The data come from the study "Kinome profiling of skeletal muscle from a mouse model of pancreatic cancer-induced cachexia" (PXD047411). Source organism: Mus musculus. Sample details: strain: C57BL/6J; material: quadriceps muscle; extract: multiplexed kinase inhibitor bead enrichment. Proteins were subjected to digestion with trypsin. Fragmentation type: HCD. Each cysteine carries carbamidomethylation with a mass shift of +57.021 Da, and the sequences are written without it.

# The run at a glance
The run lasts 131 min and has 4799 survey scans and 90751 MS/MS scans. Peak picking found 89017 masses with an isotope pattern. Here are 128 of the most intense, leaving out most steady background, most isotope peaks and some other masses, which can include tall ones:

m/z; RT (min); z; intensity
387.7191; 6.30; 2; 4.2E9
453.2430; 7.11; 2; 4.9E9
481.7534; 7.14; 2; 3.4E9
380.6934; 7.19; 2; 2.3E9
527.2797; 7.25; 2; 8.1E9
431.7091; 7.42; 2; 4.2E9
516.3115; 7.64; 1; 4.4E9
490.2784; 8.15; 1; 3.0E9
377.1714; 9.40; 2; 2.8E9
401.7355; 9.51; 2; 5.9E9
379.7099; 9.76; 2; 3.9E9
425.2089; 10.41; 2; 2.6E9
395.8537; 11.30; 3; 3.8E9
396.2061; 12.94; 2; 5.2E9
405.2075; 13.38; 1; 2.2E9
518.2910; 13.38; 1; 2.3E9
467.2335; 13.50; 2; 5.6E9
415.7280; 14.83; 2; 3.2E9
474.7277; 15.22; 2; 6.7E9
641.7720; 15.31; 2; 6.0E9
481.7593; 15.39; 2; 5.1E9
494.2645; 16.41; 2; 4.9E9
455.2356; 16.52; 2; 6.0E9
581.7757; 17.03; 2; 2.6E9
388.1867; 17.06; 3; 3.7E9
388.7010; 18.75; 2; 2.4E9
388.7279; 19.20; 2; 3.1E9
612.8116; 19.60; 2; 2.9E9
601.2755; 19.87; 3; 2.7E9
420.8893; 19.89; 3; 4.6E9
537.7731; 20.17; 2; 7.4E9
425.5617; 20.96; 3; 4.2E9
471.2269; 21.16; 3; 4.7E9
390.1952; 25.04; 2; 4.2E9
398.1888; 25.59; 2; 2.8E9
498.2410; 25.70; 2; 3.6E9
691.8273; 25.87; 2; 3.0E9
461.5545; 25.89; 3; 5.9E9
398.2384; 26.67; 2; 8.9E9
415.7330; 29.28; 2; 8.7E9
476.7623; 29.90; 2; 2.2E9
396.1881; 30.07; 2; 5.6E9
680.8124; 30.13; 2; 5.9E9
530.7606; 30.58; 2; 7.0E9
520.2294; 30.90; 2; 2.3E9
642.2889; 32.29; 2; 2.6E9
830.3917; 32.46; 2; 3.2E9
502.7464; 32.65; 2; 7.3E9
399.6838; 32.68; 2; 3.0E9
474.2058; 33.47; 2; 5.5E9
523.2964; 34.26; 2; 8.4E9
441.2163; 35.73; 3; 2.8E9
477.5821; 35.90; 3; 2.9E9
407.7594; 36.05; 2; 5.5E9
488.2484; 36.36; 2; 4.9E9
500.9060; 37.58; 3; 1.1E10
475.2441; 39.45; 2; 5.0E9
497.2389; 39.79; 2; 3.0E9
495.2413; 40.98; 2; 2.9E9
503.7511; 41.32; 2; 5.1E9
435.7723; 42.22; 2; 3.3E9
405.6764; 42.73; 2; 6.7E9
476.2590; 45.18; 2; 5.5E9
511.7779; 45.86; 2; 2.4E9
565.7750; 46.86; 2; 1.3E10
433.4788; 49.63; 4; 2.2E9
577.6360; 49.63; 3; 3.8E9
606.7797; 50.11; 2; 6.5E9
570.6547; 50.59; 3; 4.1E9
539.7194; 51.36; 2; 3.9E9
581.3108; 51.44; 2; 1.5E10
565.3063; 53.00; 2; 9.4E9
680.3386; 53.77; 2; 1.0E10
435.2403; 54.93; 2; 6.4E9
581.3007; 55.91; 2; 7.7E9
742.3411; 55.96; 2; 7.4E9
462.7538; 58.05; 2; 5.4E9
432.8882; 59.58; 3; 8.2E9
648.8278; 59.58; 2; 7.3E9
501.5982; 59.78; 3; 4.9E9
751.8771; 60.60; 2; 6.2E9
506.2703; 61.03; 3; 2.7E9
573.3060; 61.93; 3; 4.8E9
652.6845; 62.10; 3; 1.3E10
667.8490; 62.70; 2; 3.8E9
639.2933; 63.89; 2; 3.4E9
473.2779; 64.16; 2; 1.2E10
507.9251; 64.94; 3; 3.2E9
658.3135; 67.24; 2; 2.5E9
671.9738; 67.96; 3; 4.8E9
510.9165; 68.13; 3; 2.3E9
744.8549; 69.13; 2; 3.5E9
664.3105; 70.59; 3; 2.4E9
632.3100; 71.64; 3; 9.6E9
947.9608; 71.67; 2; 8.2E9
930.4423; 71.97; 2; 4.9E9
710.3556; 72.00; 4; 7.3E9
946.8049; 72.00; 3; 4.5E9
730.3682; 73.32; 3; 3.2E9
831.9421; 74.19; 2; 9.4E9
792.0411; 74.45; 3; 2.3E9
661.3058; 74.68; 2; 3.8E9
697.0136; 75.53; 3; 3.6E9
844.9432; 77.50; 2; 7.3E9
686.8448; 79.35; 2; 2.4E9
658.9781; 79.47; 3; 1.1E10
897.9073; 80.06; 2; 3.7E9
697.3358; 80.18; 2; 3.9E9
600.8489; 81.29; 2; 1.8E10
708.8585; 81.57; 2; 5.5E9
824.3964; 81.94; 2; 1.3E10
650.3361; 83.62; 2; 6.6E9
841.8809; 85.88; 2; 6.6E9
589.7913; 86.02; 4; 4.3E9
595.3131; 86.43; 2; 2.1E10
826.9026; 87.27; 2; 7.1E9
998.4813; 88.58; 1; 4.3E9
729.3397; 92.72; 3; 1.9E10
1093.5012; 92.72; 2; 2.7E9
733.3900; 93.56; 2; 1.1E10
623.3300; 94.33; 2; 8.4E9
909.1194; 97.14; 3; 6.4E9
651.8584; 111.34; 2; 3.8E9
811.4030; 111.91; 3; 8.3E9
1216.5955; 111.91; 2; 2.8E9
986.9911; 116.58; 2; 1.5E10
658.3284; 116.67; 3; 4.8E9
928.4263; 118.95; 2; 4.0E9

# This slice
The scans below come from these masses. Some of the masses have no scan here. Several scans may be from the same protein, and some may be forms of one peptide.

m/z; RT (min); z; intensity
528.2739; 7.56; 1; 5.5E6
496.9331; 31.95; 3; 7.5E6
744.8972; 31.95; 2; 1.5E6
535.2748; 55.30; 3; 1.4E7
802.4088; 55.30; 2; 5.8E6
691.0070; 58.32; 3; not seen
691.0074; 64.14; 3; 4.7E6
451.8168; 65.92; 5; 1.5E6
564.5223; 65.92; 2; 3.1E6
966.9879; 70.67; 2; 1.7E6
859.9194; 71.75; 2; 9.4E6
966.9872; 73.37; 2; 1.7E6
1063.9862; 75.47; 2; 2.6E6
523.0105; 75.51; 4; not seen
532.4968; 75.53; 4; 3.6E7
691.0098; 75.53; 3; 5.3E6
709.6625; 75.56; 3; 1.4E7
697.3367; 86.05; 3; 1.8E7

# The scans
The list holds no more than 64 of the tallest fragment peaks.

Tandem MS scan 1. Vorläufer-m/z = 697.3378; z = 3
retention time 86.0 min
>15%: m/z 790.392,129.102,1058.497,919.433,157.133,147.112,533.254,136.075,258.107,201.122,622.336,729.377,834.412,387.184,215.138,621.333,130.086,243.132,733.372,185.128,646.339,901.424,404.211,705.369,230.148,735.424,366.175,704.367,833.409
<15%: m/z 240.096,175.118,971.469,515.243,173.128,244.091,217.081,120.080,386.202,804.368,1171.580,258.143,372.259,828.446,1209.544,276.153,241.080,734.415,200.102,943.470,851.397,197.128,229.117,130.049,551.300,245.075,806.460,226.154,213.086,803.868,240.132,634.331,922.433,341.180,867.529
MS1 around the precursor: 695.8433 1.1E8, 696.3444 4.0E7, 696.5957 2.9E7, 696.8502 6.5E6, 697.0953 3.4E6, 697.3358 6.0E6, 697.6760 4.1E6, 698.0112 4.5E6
Putative IDs:
1) TKLEQQ(deam)VDDLEGSLEQEK (confidence 0.50)
2) TKLEQ(deam)QVDDLEGSLEQEK (confidence 0.45)
The fragments leave the site open.
Peak assignments, assuming the first: 790.39 is y_7, 129.10 is y_1-18, 1058.50 is b_9, 919.43 is y_8, 147.11 is y_1, 533.25 is y_4, 258.11 is int(EQ), 201.12 is int(SL), 729.38 is b_6, 387.18 is y_3-17, 215.14 is int(LE-28), 130.09 is y_1-17, 243.13 is int(LE), 733.37 is y_6, 646.34 is y_5, 901.42 is y_8-18, 404.21 is y_3, 230.15 is b_2, 240.10 is int(EQ-18), 515.24 is y_4-18, 173.13 is int(SL-28), 386.20 is y_3-18, 1171.58 is b_10, 258.14 is y_2-18, 828.45 is b_7, 276.15 is y_2, 943.47 is b_8, 229.12 is int(Q(deam)V)

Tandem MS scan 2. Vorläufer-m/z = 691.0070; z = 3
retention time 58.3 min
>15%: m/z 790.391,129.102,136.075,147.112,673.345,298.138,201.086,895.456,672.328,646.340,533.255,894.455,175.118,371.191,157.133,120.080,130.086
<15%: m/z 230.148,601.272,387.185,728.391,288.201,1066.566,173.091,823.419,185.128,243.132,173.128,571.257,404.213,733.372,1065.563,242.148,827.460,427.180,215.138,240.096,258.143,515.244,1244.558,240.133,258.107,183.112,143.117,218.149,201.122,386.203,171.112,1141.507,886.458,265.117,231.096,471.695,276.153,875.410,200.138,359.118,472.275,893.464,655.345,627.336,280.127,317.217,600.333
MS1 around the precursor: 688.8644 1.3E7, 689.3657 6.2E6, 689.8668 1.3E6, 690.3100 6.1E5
Putative IDs:
1) TKLEQQVDD(-h2o)LEGSLEQEK (confidence 0.40)
2) TKLEQQVD(-h2o)DLEGSLEQEK (confidence 0.40)
3) TKLEQQVDDLE(-h2o)GSLEQEK (confidence 0.10)
The fragments leave the site open.
Peak assignments, assuming the first: 790.39 is y_7, 129.10 is y_1-18, 147.11 is y_1, 646.34 is y_5, 533.26 is y_4, 371.19 is int(LEQ), 130.09 is y_1-17, 230.15 is b_2, 387.19 is y_3-17, 728.39 is b_6, 404.21 is y_3, 733.37 is y_6, 827.46 is b_7, 258.14 is y_2-18, 515.24 is y_4-18, 1244.56 is y_11, 386.20 is y_3-18, 276.15 is y_2, 472.28 is b_4, 600.33 is b_5

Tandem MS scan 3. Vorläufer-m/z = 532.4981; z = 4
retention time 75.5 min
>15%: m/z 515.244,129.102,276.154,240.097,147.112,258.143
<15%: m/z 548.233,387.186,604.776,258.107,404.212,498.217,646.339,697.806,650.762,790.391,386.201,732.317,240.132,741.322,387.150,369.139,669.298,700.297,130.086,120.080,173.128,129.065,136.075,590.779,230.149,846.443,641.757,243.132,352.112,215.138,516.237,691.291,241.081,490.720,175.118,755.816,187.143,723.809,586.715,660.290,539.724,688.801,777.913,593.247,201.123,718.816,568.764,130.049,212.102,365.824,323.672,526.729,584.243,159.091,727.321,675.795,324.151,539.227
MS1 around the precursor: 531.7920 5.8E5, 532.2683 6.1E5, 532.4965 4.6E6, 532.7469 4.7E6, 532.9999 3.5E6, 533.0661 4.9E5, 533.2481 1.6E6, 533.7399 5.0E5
Putative IDs:
1) TKLEQQVDDLEGSLEQEK plus a calcium ion in place of two protons (+37.947 Da), site not determined (confidence 0.90)
Peak assignments: 515.24 is y_4-18, 129.10 is y_1-18, 276.15 is y_2, 240.10 is int(EQ-18), 147.11 is y_1, 258.14 is y_2-18, 548.23 is b_9^2, 387.19 is y_3-17, 604.78 is b_10^2, 258.11 is int(EQ), 404.21 is y_3, 646.34 is y_5, 697.81 is b_12^2, 650.76 is y_11^2, 790.39 is y_7, 386.20 is y_3-18, 732.32 is b_13-18^2, 741.32 is b_13^2, 387.15 is int(EQE), 369.14 is int(EQE-18), 669.30 is b_11^2, 700.30 is y_12^2, 130.09 is y_1-17, 173.13 is int(SL-28), 230.15 is b_2, 641.76 is y_11-18^2, 243.13 is int(LE), 215.14 is int(LE-28), 691.29 is y_12-18^2, 490.72 is b_8^2, 755.82 is y_13-17^2, 660.29 is b_11-18^2, 539.72 is b_9-17^2, 688.80 is b_12-18^2, 201.12 is int(SL), 323.67 is y_5^2, 539.23 is b_9-18^2

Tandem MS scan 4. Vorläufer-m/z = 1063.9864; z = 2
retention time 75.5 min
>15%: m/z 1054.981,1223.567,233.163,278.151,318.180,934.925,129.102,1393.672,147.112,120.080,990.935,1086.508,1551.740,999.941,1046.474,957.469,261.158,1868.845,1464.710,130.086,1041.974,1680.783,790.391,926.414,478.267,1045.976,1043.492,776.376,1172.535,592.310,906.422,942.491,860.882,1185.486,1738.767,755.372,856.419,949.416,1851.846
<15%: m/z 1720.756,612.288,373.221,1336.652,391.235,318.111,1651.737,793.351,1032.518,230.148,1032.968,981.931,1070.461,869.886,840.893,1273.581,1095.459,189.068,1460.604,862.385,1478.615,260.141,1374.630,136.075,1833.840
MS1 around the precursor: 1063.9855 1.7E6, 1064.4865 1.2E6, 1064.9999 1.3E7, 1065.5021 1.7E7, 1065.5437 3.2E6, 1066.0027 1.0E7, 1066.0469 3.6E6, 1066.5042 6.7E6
Putative IDs:
1) TKLEQQVDDLEGSLEQEK + a calcium ion in place of two protons (+37.947 Da) (site open) (confidence 0.40)
Peak assignments: 1054.98 is p-18^2, 129.10 is y_1-18, 147.11 is y_1, 990.94 is b_17^2, 130.09 is y_1-17, 790.39 is y_7, 926.41 is b_16^2, 942.49 is b_8, 1185.49 is y_10, 949.42 is y_16^2, 1032.52 is y_9, 230.15 is b_2, 981.93 is b_17-18^2, 1095.46 is b_9, 862.39 is b_15^2

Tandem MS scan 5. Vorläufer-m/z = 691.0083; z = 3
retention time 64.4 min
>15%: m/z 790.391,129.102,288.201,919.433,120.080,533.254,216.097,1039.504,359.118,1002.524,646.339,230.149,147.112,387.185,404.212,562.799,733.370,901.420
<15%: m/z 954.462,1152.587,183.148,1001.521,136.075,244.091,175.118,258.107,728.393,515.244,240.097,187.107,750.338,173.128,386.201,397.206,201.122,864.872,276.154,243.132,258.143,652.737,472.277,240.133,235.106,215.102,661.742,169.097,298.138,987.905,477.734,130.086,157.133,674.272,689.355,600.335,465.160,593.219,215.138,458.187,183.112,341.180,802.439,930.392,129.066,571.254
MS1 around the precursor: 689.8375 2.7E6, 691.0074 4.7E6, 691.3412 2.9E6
Putative IDs:
1) TKLEQQVD(-h2o)DLEGSLEQEK (confidence 0.45)
2) TKLEQQVDD(-h2o)LEGSLEQEK (confidence 0.45)
The fragments leave the site open.
Peak assignments, assuming the first: 790.39 is y_7, 129.10 is y_1-18, 919.43 is y_8, 533.25 is y_4, 1039.50 is b_9, 646.34 is y_5, 230.15 is b_2, 147.11 is y_1, 387.19 is y_3-17, 404.21 is y_3, 733.37 is y_6, 901.42 is y_8-18, 1152.59 is b_10, 258.11 is int(EQ), 728.39 is b_6, 515.24 is y_4-18, 240.10 is int(EQ-18), 173.13 is int(SL-28), 386.20 is y_3-18, 201.12 is int(SL), 276.15 is y_2, 243.13 is int(LE), 258.14 is y_2-18, 472.28 is b_4, 130.09 is y_1-17, 600.34 is b_5, 215.14 is int(LE-28), 183.11 is int(SL-18)

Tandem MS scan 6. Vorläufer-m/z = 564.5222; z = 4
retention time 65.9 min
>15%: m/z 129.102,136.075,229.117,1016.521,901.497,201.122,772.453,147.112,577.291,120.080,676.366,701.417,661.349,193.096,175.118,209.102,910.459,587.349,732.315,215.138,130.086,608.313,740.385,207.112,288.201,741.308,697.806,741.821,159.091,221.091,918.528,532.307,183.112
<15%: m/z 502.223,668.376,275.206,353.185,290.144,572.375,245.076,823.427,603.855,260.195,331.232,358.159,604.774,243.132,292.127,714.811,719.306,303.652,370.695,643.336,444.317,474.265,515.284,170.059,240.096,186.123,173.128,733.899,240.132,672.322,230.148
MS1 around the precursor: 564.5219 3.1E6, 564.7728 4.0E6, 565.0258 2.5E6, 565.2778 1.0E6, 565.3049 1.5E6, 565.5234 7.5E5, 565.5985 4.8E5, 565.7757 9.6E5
Putative IDs:
1) TKLEQQVDDLEGSLEQEKK + a calcium ion in place of two protons (+37.947 Da) (site open) (confidence 0.40)
Peak assignments: 129.10 is y_1-18, 147.11 is y_1, 661.35 is y_5, 732.32 is b_13-18^2, 130.09 is y_1-17, 697.81 is b_12^2, 532.31 is y_4, 275.21 is y_2, 604.77 is b_10^2, 714.81 is y_12^2, 643.34 is y_5-18, 515.28 is y_4-17, 230.15 is b_2

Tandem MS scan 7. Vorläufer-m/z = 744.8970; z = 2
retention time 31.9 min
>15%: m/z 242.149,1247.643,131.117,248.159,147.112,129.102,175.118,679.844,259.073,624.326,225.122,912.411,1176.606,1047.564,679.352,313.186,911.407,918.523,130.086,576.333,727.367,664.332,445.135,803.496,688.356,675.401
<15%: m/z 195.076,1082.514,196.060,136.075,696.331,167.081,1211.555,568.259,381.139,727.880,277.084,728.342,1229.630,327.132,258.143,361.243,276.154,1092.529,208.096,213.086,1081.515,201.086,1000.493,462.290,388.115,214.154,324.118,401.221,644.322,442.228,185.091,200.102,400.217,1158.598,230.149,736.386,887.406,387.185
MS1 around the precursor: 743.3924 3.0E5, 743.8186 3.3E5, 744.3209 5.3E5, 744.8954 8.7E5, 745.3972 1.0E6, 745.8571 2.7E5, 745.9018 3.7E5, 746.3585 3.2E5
Putative IDs:
1) LQAEEDKVNTLTK (confidence 0.99)
Peak assignments: 242.15 is b_2, 1247.64 is y_11, 248.16 is y_2, 147.11 is y_1, 129.10 is y_1-18, 679.84 is y_12-17^2, 624.33 is y_11^2, 225.12 is b_2-17, 1176.61 is y_10, 1047.56 is y_9, 679.35 is y_12-18^2, 313.19 is b_3, 918.52 is y_8, 130.09 is y_1-17, 576.33 is y_5, 803.50 is y_7, 688.36 is y_12^2, 675.40 is y_6, 1229.63 is y_11-18, 361.24 is y_3, 201.09 is int(AE), 462.29 is y_4, 214.15 is a_2, 442.23 is b_4, 200.10 is int(QA), 1158.60 is y_10-18, 230.15 is y_2-18, 736.39 is p-17^2

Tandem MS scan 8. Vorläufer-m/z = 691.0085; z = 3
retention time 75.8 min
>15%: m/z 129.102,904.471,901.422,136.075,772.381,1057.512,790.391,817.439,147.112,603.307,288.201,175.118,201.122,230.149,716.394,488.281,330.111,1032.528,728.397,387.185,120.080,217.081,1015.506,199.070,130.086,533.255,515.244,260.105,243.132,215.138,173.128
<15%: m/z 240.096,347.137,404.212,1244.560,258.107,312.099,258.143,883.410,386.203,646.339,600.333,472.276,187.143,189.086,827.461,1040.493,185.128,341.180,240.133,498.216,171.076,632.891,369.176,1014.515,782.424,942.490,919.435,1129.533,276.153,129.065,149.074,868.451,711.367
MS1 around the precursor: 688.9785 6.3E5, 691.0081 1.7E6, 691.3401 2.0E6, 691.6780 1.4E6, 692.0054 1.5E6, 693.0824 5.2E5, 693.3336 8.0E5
Putative IDs: unknown

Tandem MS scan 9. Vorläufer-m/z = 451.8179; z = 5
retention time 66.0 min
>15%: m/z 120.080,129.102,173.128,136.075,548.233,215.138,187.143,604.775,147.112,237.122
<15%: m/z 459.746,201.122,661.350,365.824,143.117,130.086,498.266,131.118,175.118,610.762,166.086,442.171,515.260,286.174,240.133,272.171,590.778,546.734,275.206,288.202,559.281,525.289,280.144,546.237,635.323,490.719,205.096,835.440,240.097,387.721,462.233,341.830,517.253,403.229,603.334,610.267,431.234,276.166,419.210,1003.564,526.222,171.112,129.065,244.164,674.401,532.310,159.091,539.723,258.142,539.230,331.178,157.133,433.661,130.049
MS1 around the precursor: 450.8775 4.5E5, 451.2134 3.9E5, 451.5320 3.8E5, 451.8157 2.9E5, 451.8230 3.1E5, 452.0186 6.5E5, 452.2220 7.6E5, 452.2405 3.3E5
Against scan 3, the neutral mass is about 128.09 Da heavier. Recurring here: that scan's b_8^2, b_9^2, b_10^2 and y_1. Shifted by that mass, divided by the ion's charge: that scan's y_3 to 532.31 (y_4 here), y_5^2 to 387.72 (y_6^2 here).
Putative IDs:
1) TKLEQQVDDLEGSLEQEKK with a calcium ion in place of two protons (+37.947 Da); the site is not settled (confidence 0.90)
Peak assignments: 129.10 is y_1-18, 548.23 is b_9^2, 604.78 is b_10^2, 147.11 is y_1, 459.75 is y_8^2, 661.35 is y_5, 130.09 is y_1-17, 515.26 is y_9-18^2, 275.21 is y_2, 490.72 is b_8^2, 387.72 is y_6^2, 431.23 is y_7^2, 532.31 is y_4, 539.72 is b_9-17^2, 258.14 is y_4-17^2, 539.23 is b_9-18^2, 331.18 is y_5^2

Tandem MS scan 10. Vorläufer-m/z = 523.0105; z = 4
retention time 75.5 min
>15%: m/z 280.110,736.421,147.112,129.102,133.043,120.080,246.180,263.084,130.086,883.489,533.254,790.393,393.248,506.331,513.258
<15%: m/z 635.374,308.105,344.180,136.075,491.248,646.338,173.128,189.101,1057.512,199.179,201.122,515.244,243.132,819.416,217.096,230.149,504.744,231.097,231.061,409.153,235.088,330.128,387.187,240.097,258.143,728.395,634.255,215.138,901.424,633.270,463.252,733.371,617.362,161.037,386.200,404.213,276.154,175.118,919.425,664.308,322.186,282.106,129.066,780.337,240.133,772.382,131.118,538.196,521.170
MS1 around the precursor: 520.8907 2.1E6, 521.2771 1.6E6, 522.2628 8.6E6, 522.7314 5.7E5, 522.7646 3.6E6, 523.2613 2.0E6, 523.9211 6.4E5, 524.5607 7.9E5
Relative to scan 3, the neutral mass is about 37.95 Da lighter. The peaks in common include that scan's b_2, y_1, y_2, y_3, y_5 and y_7.
Putative IDs:
1) TKLEQQVDDLEGSLEQEK (confidence 0.99)
Peak assignments: 147.11 is y_1, 129.10 is y_1-18, 130.09 is y_1-17, 533.25 is y_4, 790.39 is y_7, 646.34 is y_5, 1057.51 is b_9, 515.24 is y_4-18, 230.15 is b_2, 330.13 is int(VDD), 387.19 is y_3-17, 258.14 is y_2-18, 728.40 is b_6, 901.42 is y_8-18, 733.37 is y_6, 386.20 is y_3-18, 404.21 is y_3, 276.15 is y_2, 919.43 is y_8, 772.38 is y_7-18
Likely interfering peptide: CFTELFVK, 2+, precursor 522.26. Ions: 246.18 is y_2, 308.11 is b_2, 393.25 is y_3, 409.15 is b_3, 506.33 is y_4, 538.20 is b_4, 635.37 is y_5, 736.42 is y_6, 883.49 is y_7

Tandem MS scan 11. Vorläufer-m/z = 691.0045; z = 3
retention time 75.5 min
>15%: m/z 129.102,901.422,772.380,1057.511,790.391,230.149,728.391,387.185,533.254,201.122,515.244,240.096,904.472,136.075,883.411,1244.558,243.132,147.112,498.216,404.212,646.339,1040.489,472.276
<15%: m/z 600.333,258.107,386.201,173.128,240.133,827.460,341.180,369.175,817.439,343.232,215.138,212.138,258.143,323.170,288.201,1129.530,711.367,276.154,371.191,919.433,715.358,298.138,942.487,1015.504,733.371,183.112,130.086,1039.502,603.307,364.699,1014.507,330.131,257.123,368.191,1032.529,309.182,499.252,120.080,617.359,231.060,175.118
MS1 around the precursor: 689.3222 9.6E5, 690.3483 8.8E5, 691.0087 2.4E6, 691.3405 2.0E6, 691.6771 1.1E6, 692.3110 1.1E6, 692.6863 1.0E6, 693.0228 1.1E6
Putative IDs: no reliable match

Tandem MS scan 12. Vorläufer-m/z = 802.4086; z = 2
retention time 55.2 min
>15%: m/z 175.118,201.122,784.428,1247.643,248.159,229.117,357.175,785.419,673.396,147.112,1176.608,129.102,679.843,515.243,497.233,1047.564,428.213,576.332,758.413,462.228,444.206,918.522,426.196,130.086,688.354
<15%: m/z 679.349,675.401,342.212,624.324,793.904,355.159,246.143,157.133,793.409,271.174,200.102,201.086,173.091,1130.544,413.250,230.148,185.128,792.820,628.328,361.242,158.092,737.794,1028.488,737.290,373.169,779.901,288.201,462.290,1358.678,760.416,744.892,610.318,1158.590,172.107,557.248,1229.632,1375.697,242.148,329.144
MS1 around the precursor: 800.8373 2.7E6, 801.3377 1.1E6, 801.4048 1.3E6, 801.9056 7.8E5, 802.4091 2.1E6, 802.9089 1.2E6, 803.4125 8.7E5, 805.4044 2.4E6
Relative to scan 7, this peptide measures about 115.02 Da heavier. Shared peaks include scan 7's y_5, y_6, y_8, y_9, y_10, y_11, y_11^2 and y_12^2. Shifted by that mass: scan 7's b_2 to 357.18 (b_3 here), b_3 to 428.21 (b_4 here), b_4 to 557.25 (b_5 here).
Putative IDs:
1) DLQAEEDKVNTLTK (confidence 0.99)
Peak assignments: 201.12 is a_2, 1247.64 is y_11, 248.16 is y_2, 229.12 is b_2, 357.18 is b_3, 147.11 is y_1, 1176.61 is y_10, 129.10 is y_1-18, 679.84 is y_12-17^2, 1047.56 is y_9, 428.21 is b_4, 576.33 is y_5, 918.52 is y_8, 130.09 is y_1-17, 688.35 is y_12^2, 679.35 is y_12-18^2, 675.40 is y_6, 342.21 is int(KVN), 624.32 is y_11^2, 793.90 is p-18^2 13C, 355.16 is int(EDK-18), 793.41 is p-18^2, 200.10 is int(QA), 201.09 is int(AE), 173.09 is int(AE-28), 230.15 is y_2-18, 361.24 is y_3, 1028.49 is b_9, 373.17 is int(EDK), 462.29 is y_4, 1358.68 is y_12-17, 744.89 is y_13^2, 1158.59 is y_10-18, 172.11 is int(QA-28), 557.25 is b_5, 1229.63 is y_11-18, 1375.70 is y_12, 242.15 is int(LQ), 329.14 is int(QAE)

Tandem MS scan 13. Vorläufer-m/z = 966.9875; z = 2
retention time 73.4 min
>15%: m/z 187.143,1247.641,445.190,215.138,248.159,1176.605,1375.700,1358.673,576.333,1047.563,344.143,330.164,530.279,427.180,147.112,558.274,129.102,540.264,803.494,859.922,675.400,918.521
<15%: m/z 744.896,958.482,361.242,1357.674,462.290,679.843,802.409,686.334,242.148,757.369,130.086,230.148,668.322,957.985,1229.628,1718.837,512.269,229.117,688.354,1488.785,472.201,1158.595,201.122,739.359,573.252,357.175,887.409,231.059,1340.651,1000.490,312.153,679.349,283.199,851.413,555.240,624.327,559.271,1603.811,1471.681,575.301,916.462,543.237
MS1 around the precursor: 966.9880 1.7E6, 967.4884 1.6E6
Against scan 12, the neutral mass is about 329.16 Da heavier. The peaks in common include scan 12's y_8, y_9, y_10, y_11, y_11^2, y_12, y_12^2 and y_13^2. Shifted by that mass: that scan's b_2 to 558.27 (b_5 here), b_3 to 686.33 (b_6 here), b_4 to 757.37 (b_7 here).
Putative IDs:
1) TLDDLQAEEDKVNTLTK (confidence 0.99)
Peak assignments: 187.14 is a_2, 1247.64 is y_11, 445.19 is b_4, 215.14 is b_2, 248.16 is y_2, 1176.61 is y_10, 1375.70 is y_12, 1358.67 is y_12-17, 576.33 is y_5, 1047.56 is y_9, 344.14 is int(LDD), 330.16 is b_3, 530.28 is a_5, 427.18 is b_4-18, 147.11 is y_1, 558.27 is b_5, 129.10 is y_1-18, 540.26 is b_5-18, 803.49 is y_7, 859.92 is y_15^2, 675.40 is y_6, 918.52 is y_8, 744.90 is y_13^2, 958.48 is p-17^2, 361.24 is y_3, 462.29 is y_4, 679.84 is y_12-17^2, 802.41 is y_14^2, 686.33 is b_6, 242.15 is int(LQ), 757.37 is b_7, 130.09 is y_1-17, 230.15 is y_2-18, 668.32 is b_6-18, 957.99 is p-18^2, 1229.63 is y_11-18, 1718.84 is y_15, 229.12 is int(LD), 688.35 is y_12^2, 1488.79 is y_13, 472.20 is int(DDLQ), 1158.60 is y_10-18, 201.12 is int(LD-28), 739.36 is b_7-18, 357.18 is int(DLQ), 231.06 is int(DD), 312.15 is b_3-18, 679.35 is y_12-18^2, 851.41 is y_15-17^2, 624.33 is y_11^2, 1603.81 is y_14, 1471.68 is b_13, 916.46 is y_16^2

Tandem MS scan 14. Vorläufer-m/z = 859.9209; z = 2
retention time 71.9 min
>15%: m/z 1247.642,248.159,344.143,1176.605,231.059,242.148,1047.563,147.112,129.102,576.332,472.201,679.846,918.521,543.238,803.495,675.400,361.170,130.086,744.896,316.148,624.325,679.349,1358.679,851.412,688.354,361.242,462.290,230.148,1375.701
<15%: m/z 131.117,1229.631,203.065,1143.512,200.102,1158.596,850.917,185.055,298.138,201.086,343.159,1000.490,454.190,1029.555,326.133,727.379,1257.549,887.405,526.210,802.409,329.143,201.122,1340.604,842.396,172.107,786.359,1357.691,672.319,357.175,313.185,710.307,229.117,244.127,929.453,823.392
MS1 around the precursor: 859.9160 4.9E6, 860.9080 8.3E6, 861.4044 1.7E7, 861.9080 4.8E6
Relative to scan 12, this peptide measures about 115.02 Da heavier. The peaks in common include scan 12's y_8, y_9, y_10, y_11, y_11^2, y_12, y_12^2 and y_13^2. Shifted by that mass: scan 12's b_2 to 344.14 (b_3 here), b_3 to 472.20 (b_4 here), b_4 to 543.24 (b_5 here), b_9 to 1143.51 (b_10 here).
Putative IDs:
1) DDLQAEEDKVNTLTK (confidence 0.99)
Peak assignments: 1247.64 is y_11, 248.16 is y_2, 344.14 is b_3, 1176.61 is y_10, 231.06 is b_2, 242.15 is int(LQ), 1047.56 is y_9, 147.11 is y_1, 129.10 is y_1-18, 576.33 is y_5, 472.20 is b_4, 679.85 is y_12-17^2, 918.52 is y_8, 543.24 is b_5, 803.50 is y_7, 675.40 is y_6, 130.09 is y_1-17, 744.90 is y_13^2, 316.15 is a_3, 624.33 is y_11^2, 679.35 is y_12-18^2, 1358.68 is y_12-17, 851.41 is p-17^2, 688.35 is y_12^2, 361.24 is y_3, 462.29 is y_4, 230.15 is y_2-18, 1375.70 is y_12, 1229.63 is y_11-18, 203.07 is a_2, 1143.51 is b_10, 200.10 is int(QA), 1158.60 is y_10-18, 850.92 is p-18^2, 201.09 is int(AE), 454.19 is b_4-18, 1029.56 is y_9-18, 326.13 is b_3-18, 1257.55 is b_11, 526.21 is b_5-17, 802.41 is y_14^2, 329.14 is int(QAE), 201.12 is int(DL-28), 172.11 is int(QA-28), 1357.69 is y_12-18, 357.18 is int(DLQ), 313.19 is int(LQA), 229.12 is int(DL), 244.13 is int(DK)

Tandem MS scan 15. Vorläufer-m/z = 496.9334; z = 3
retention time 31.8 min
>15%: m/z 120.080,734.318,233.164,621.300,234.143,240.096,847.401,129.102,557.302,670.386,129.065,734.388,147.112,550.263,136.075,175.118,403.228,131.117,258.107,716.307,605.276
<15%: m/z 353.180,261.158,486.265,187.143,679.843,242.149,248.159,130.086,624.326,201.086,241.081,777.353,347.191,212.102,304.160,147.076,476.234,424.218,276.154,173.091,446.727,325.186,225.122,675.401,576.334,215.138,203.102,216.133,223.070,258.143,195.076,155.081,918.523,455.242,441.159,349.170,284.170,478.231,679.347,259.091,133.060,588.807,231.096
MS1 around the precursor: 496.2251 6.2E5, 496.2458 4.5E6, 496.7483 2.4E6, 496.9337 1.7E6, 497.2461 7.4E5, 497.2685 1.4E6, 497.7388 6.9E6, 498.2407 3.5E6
The same neutral mass as scan 7, at another charge and at about the same time. Shared peaks include scan 7's b_2, y_1, y_2, y_5, y_6, y_8 and y_11^2.
Putative IDs:
1) LQAEEDKVNTLTK (confidence 0.90)
Peak assignments: 129.10 is y_1-18, 147.11 is y_1, 679.84 is y_12-17^2, 242.15 is b_2, 248.16 is y_2, 130.09 is y_1-17, 624.33 is y_11^2, 424.22 is b_4-18, 225.12 is b_2-17, 675.40 is y_6, 576.33 is y_5, 918.52 is y_8, 679.35 is y_12-18^2, 588.81 is y_10^2

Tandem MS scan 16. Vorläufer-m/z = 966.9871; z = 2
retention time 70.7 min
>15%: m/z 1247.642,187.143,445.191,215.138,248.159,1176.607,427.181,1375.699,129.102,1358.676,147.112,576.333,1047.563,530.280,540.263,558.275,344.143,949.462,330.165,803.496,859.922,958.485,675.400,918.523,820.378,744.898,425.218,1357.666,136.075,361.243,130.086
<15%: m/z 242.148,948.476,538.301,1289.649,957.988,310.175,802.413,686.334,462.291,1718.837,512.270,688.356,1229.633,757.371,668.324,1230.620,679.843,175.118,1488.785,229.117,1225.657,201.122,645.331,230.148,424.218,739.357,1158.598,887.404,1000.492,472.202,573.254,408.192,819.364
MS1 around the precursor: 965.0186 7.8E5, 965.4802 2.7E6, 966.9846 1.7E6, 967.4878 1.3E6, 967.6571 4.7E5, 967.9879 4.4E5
The same precursor as scan 13, but 3 min earlier. Shared peaks include that scan's y_11, y_12, y_12^2, y_13, y_13^2, y_14^2, y_15 and y_15^2.
Putative IDs:
1) TLDDLQAEEDKVNTLTK (confidence 0.99)
Peak assignments: 1247.64 is y_11, 187.14 is a_2, 445.19 is b_4, 215.14 is b_2, 248.16 is y_2, 1176.61 is y_10, 427.18 is b_4-18, 1375.70 is y_12, 129.10 is y_1-18, 1358.68 is y_12-17, 147.11 is y_1, 576.33 is y_5, 1047.56 is y_9, 530.28 is a_5, 540.26 is b_5-18, 558.28 is b_5, 344.14 is int(LDD), 330.17 is b_3, 803.50 is y_7, 859.92 is y_15^2, 958.49 is p-18^2 13C, 675.40 is y_6, 918.52 is y_8, 744.90 is y_13^2, 361.24 is y_3, 130.09 is y_1-17, 242.15 is int(LQ), 957.99 is p-18^2, 802.41 is y_14^2, 686.33 is b_6, 462.29 is y_4, 1718.84 is y_15, 688.36 is y_12^2, 1229.63 is y_11-18, 757.37 is b_7, 668.32 is b_6-18, 1230.62 is y_11-17, 679.84 is y_12-17^2, 1488.79 is y_13, 229.12 is int(LD), 201.12 is int(LD-28), 230.15 is y_2-18, 739.36 is b_7-18, 1158.60 is y_10-18, 472.20 is int(DDLQ)

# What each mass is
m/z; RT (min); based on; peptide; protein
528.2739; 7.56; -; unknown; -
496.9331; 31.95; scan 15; LQAEEDKVNTLTK; Myh4 (or a close relative)
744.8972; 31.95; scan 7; LQAEEDKVNTLTK; Myh4 (or a close relative)
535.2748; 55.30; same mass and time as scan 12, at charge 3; DLQAEEDKVNTLTK; Myh4 (or a close relative)
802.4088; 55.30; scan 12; DLQAEEDKVNTLTK; Myh4 (or a close relative)
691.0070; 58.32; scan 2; TKLEQQVDD(-h2o)LEGSLEQEK (site uncertain); Myh4 (or a close relative)
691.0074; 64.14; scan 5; TKLEQQVD(-h2o)DLEGSLEQEK (site uncertain); Myh4 (or a close relative)
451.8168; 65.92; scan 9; TKLEQQVDDLEGSLEQEKK plus a calcium ion in place of two protons (+37.947 Da), site not determined; Myh4 (or a close relative)
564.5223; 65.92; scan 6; TKLEQQVDDLEGSLEQEKK plus a calcium ion in place of two protons (+37.947 Da), site not determined (only a guess); Myh4 (or a close relative), if the peptide is right
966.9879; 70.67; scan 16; TLDDLQAEEDKVNTLTK; Myh4 (or a close relative)
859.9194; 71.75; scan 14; DDLQAEEDKVNTLTK; Myh4 (or a close relative)
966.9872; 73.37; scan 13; TLDDLQAEEDKVNTLTK; Myh4 (or a close relative)
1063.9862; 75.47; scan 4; TKLEQQVDDLEGSLEQEK, carrying a calcium ion in place of two protons (+37.947 Da) at an undetermined site (only a guess); Myh4 (or a close relative), if the peptide is right
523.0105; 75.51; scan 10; TKLEQQVDDLEGSLEQEK; Myh4 (or a close relative)
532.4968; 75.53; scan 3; TKLEQQVDDLEGSLEQEK with a calcium ion in place of two protons (+37.947 Da); the site is not settled; Myh4 (or a close relative)
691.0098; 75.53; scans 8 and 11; unknown; -
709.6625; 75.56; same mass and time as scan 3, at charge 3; TKLEQQVDDLEGSLEQEK + a calcium ion in place of two protons (+37.947 Da) (site open); Myh4 (or a close relative)
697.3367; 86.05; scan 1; TKLEQQ(deam)VDDLEGSLEQEK (site uncertain); Myh4 (or a close relative)

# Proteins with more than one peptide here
- Scans 1, 2, 3, 5, 7, 9, 10, 12, 13, 14, 15 and 16: 6 peptides of Myosin-4 (Myh4, Q5SX39). These scans cover residues 1010-1026 and 1029-1047 of its 1939 residues. Each could also come from a close relative. Scans 4 and 6 may belong here too.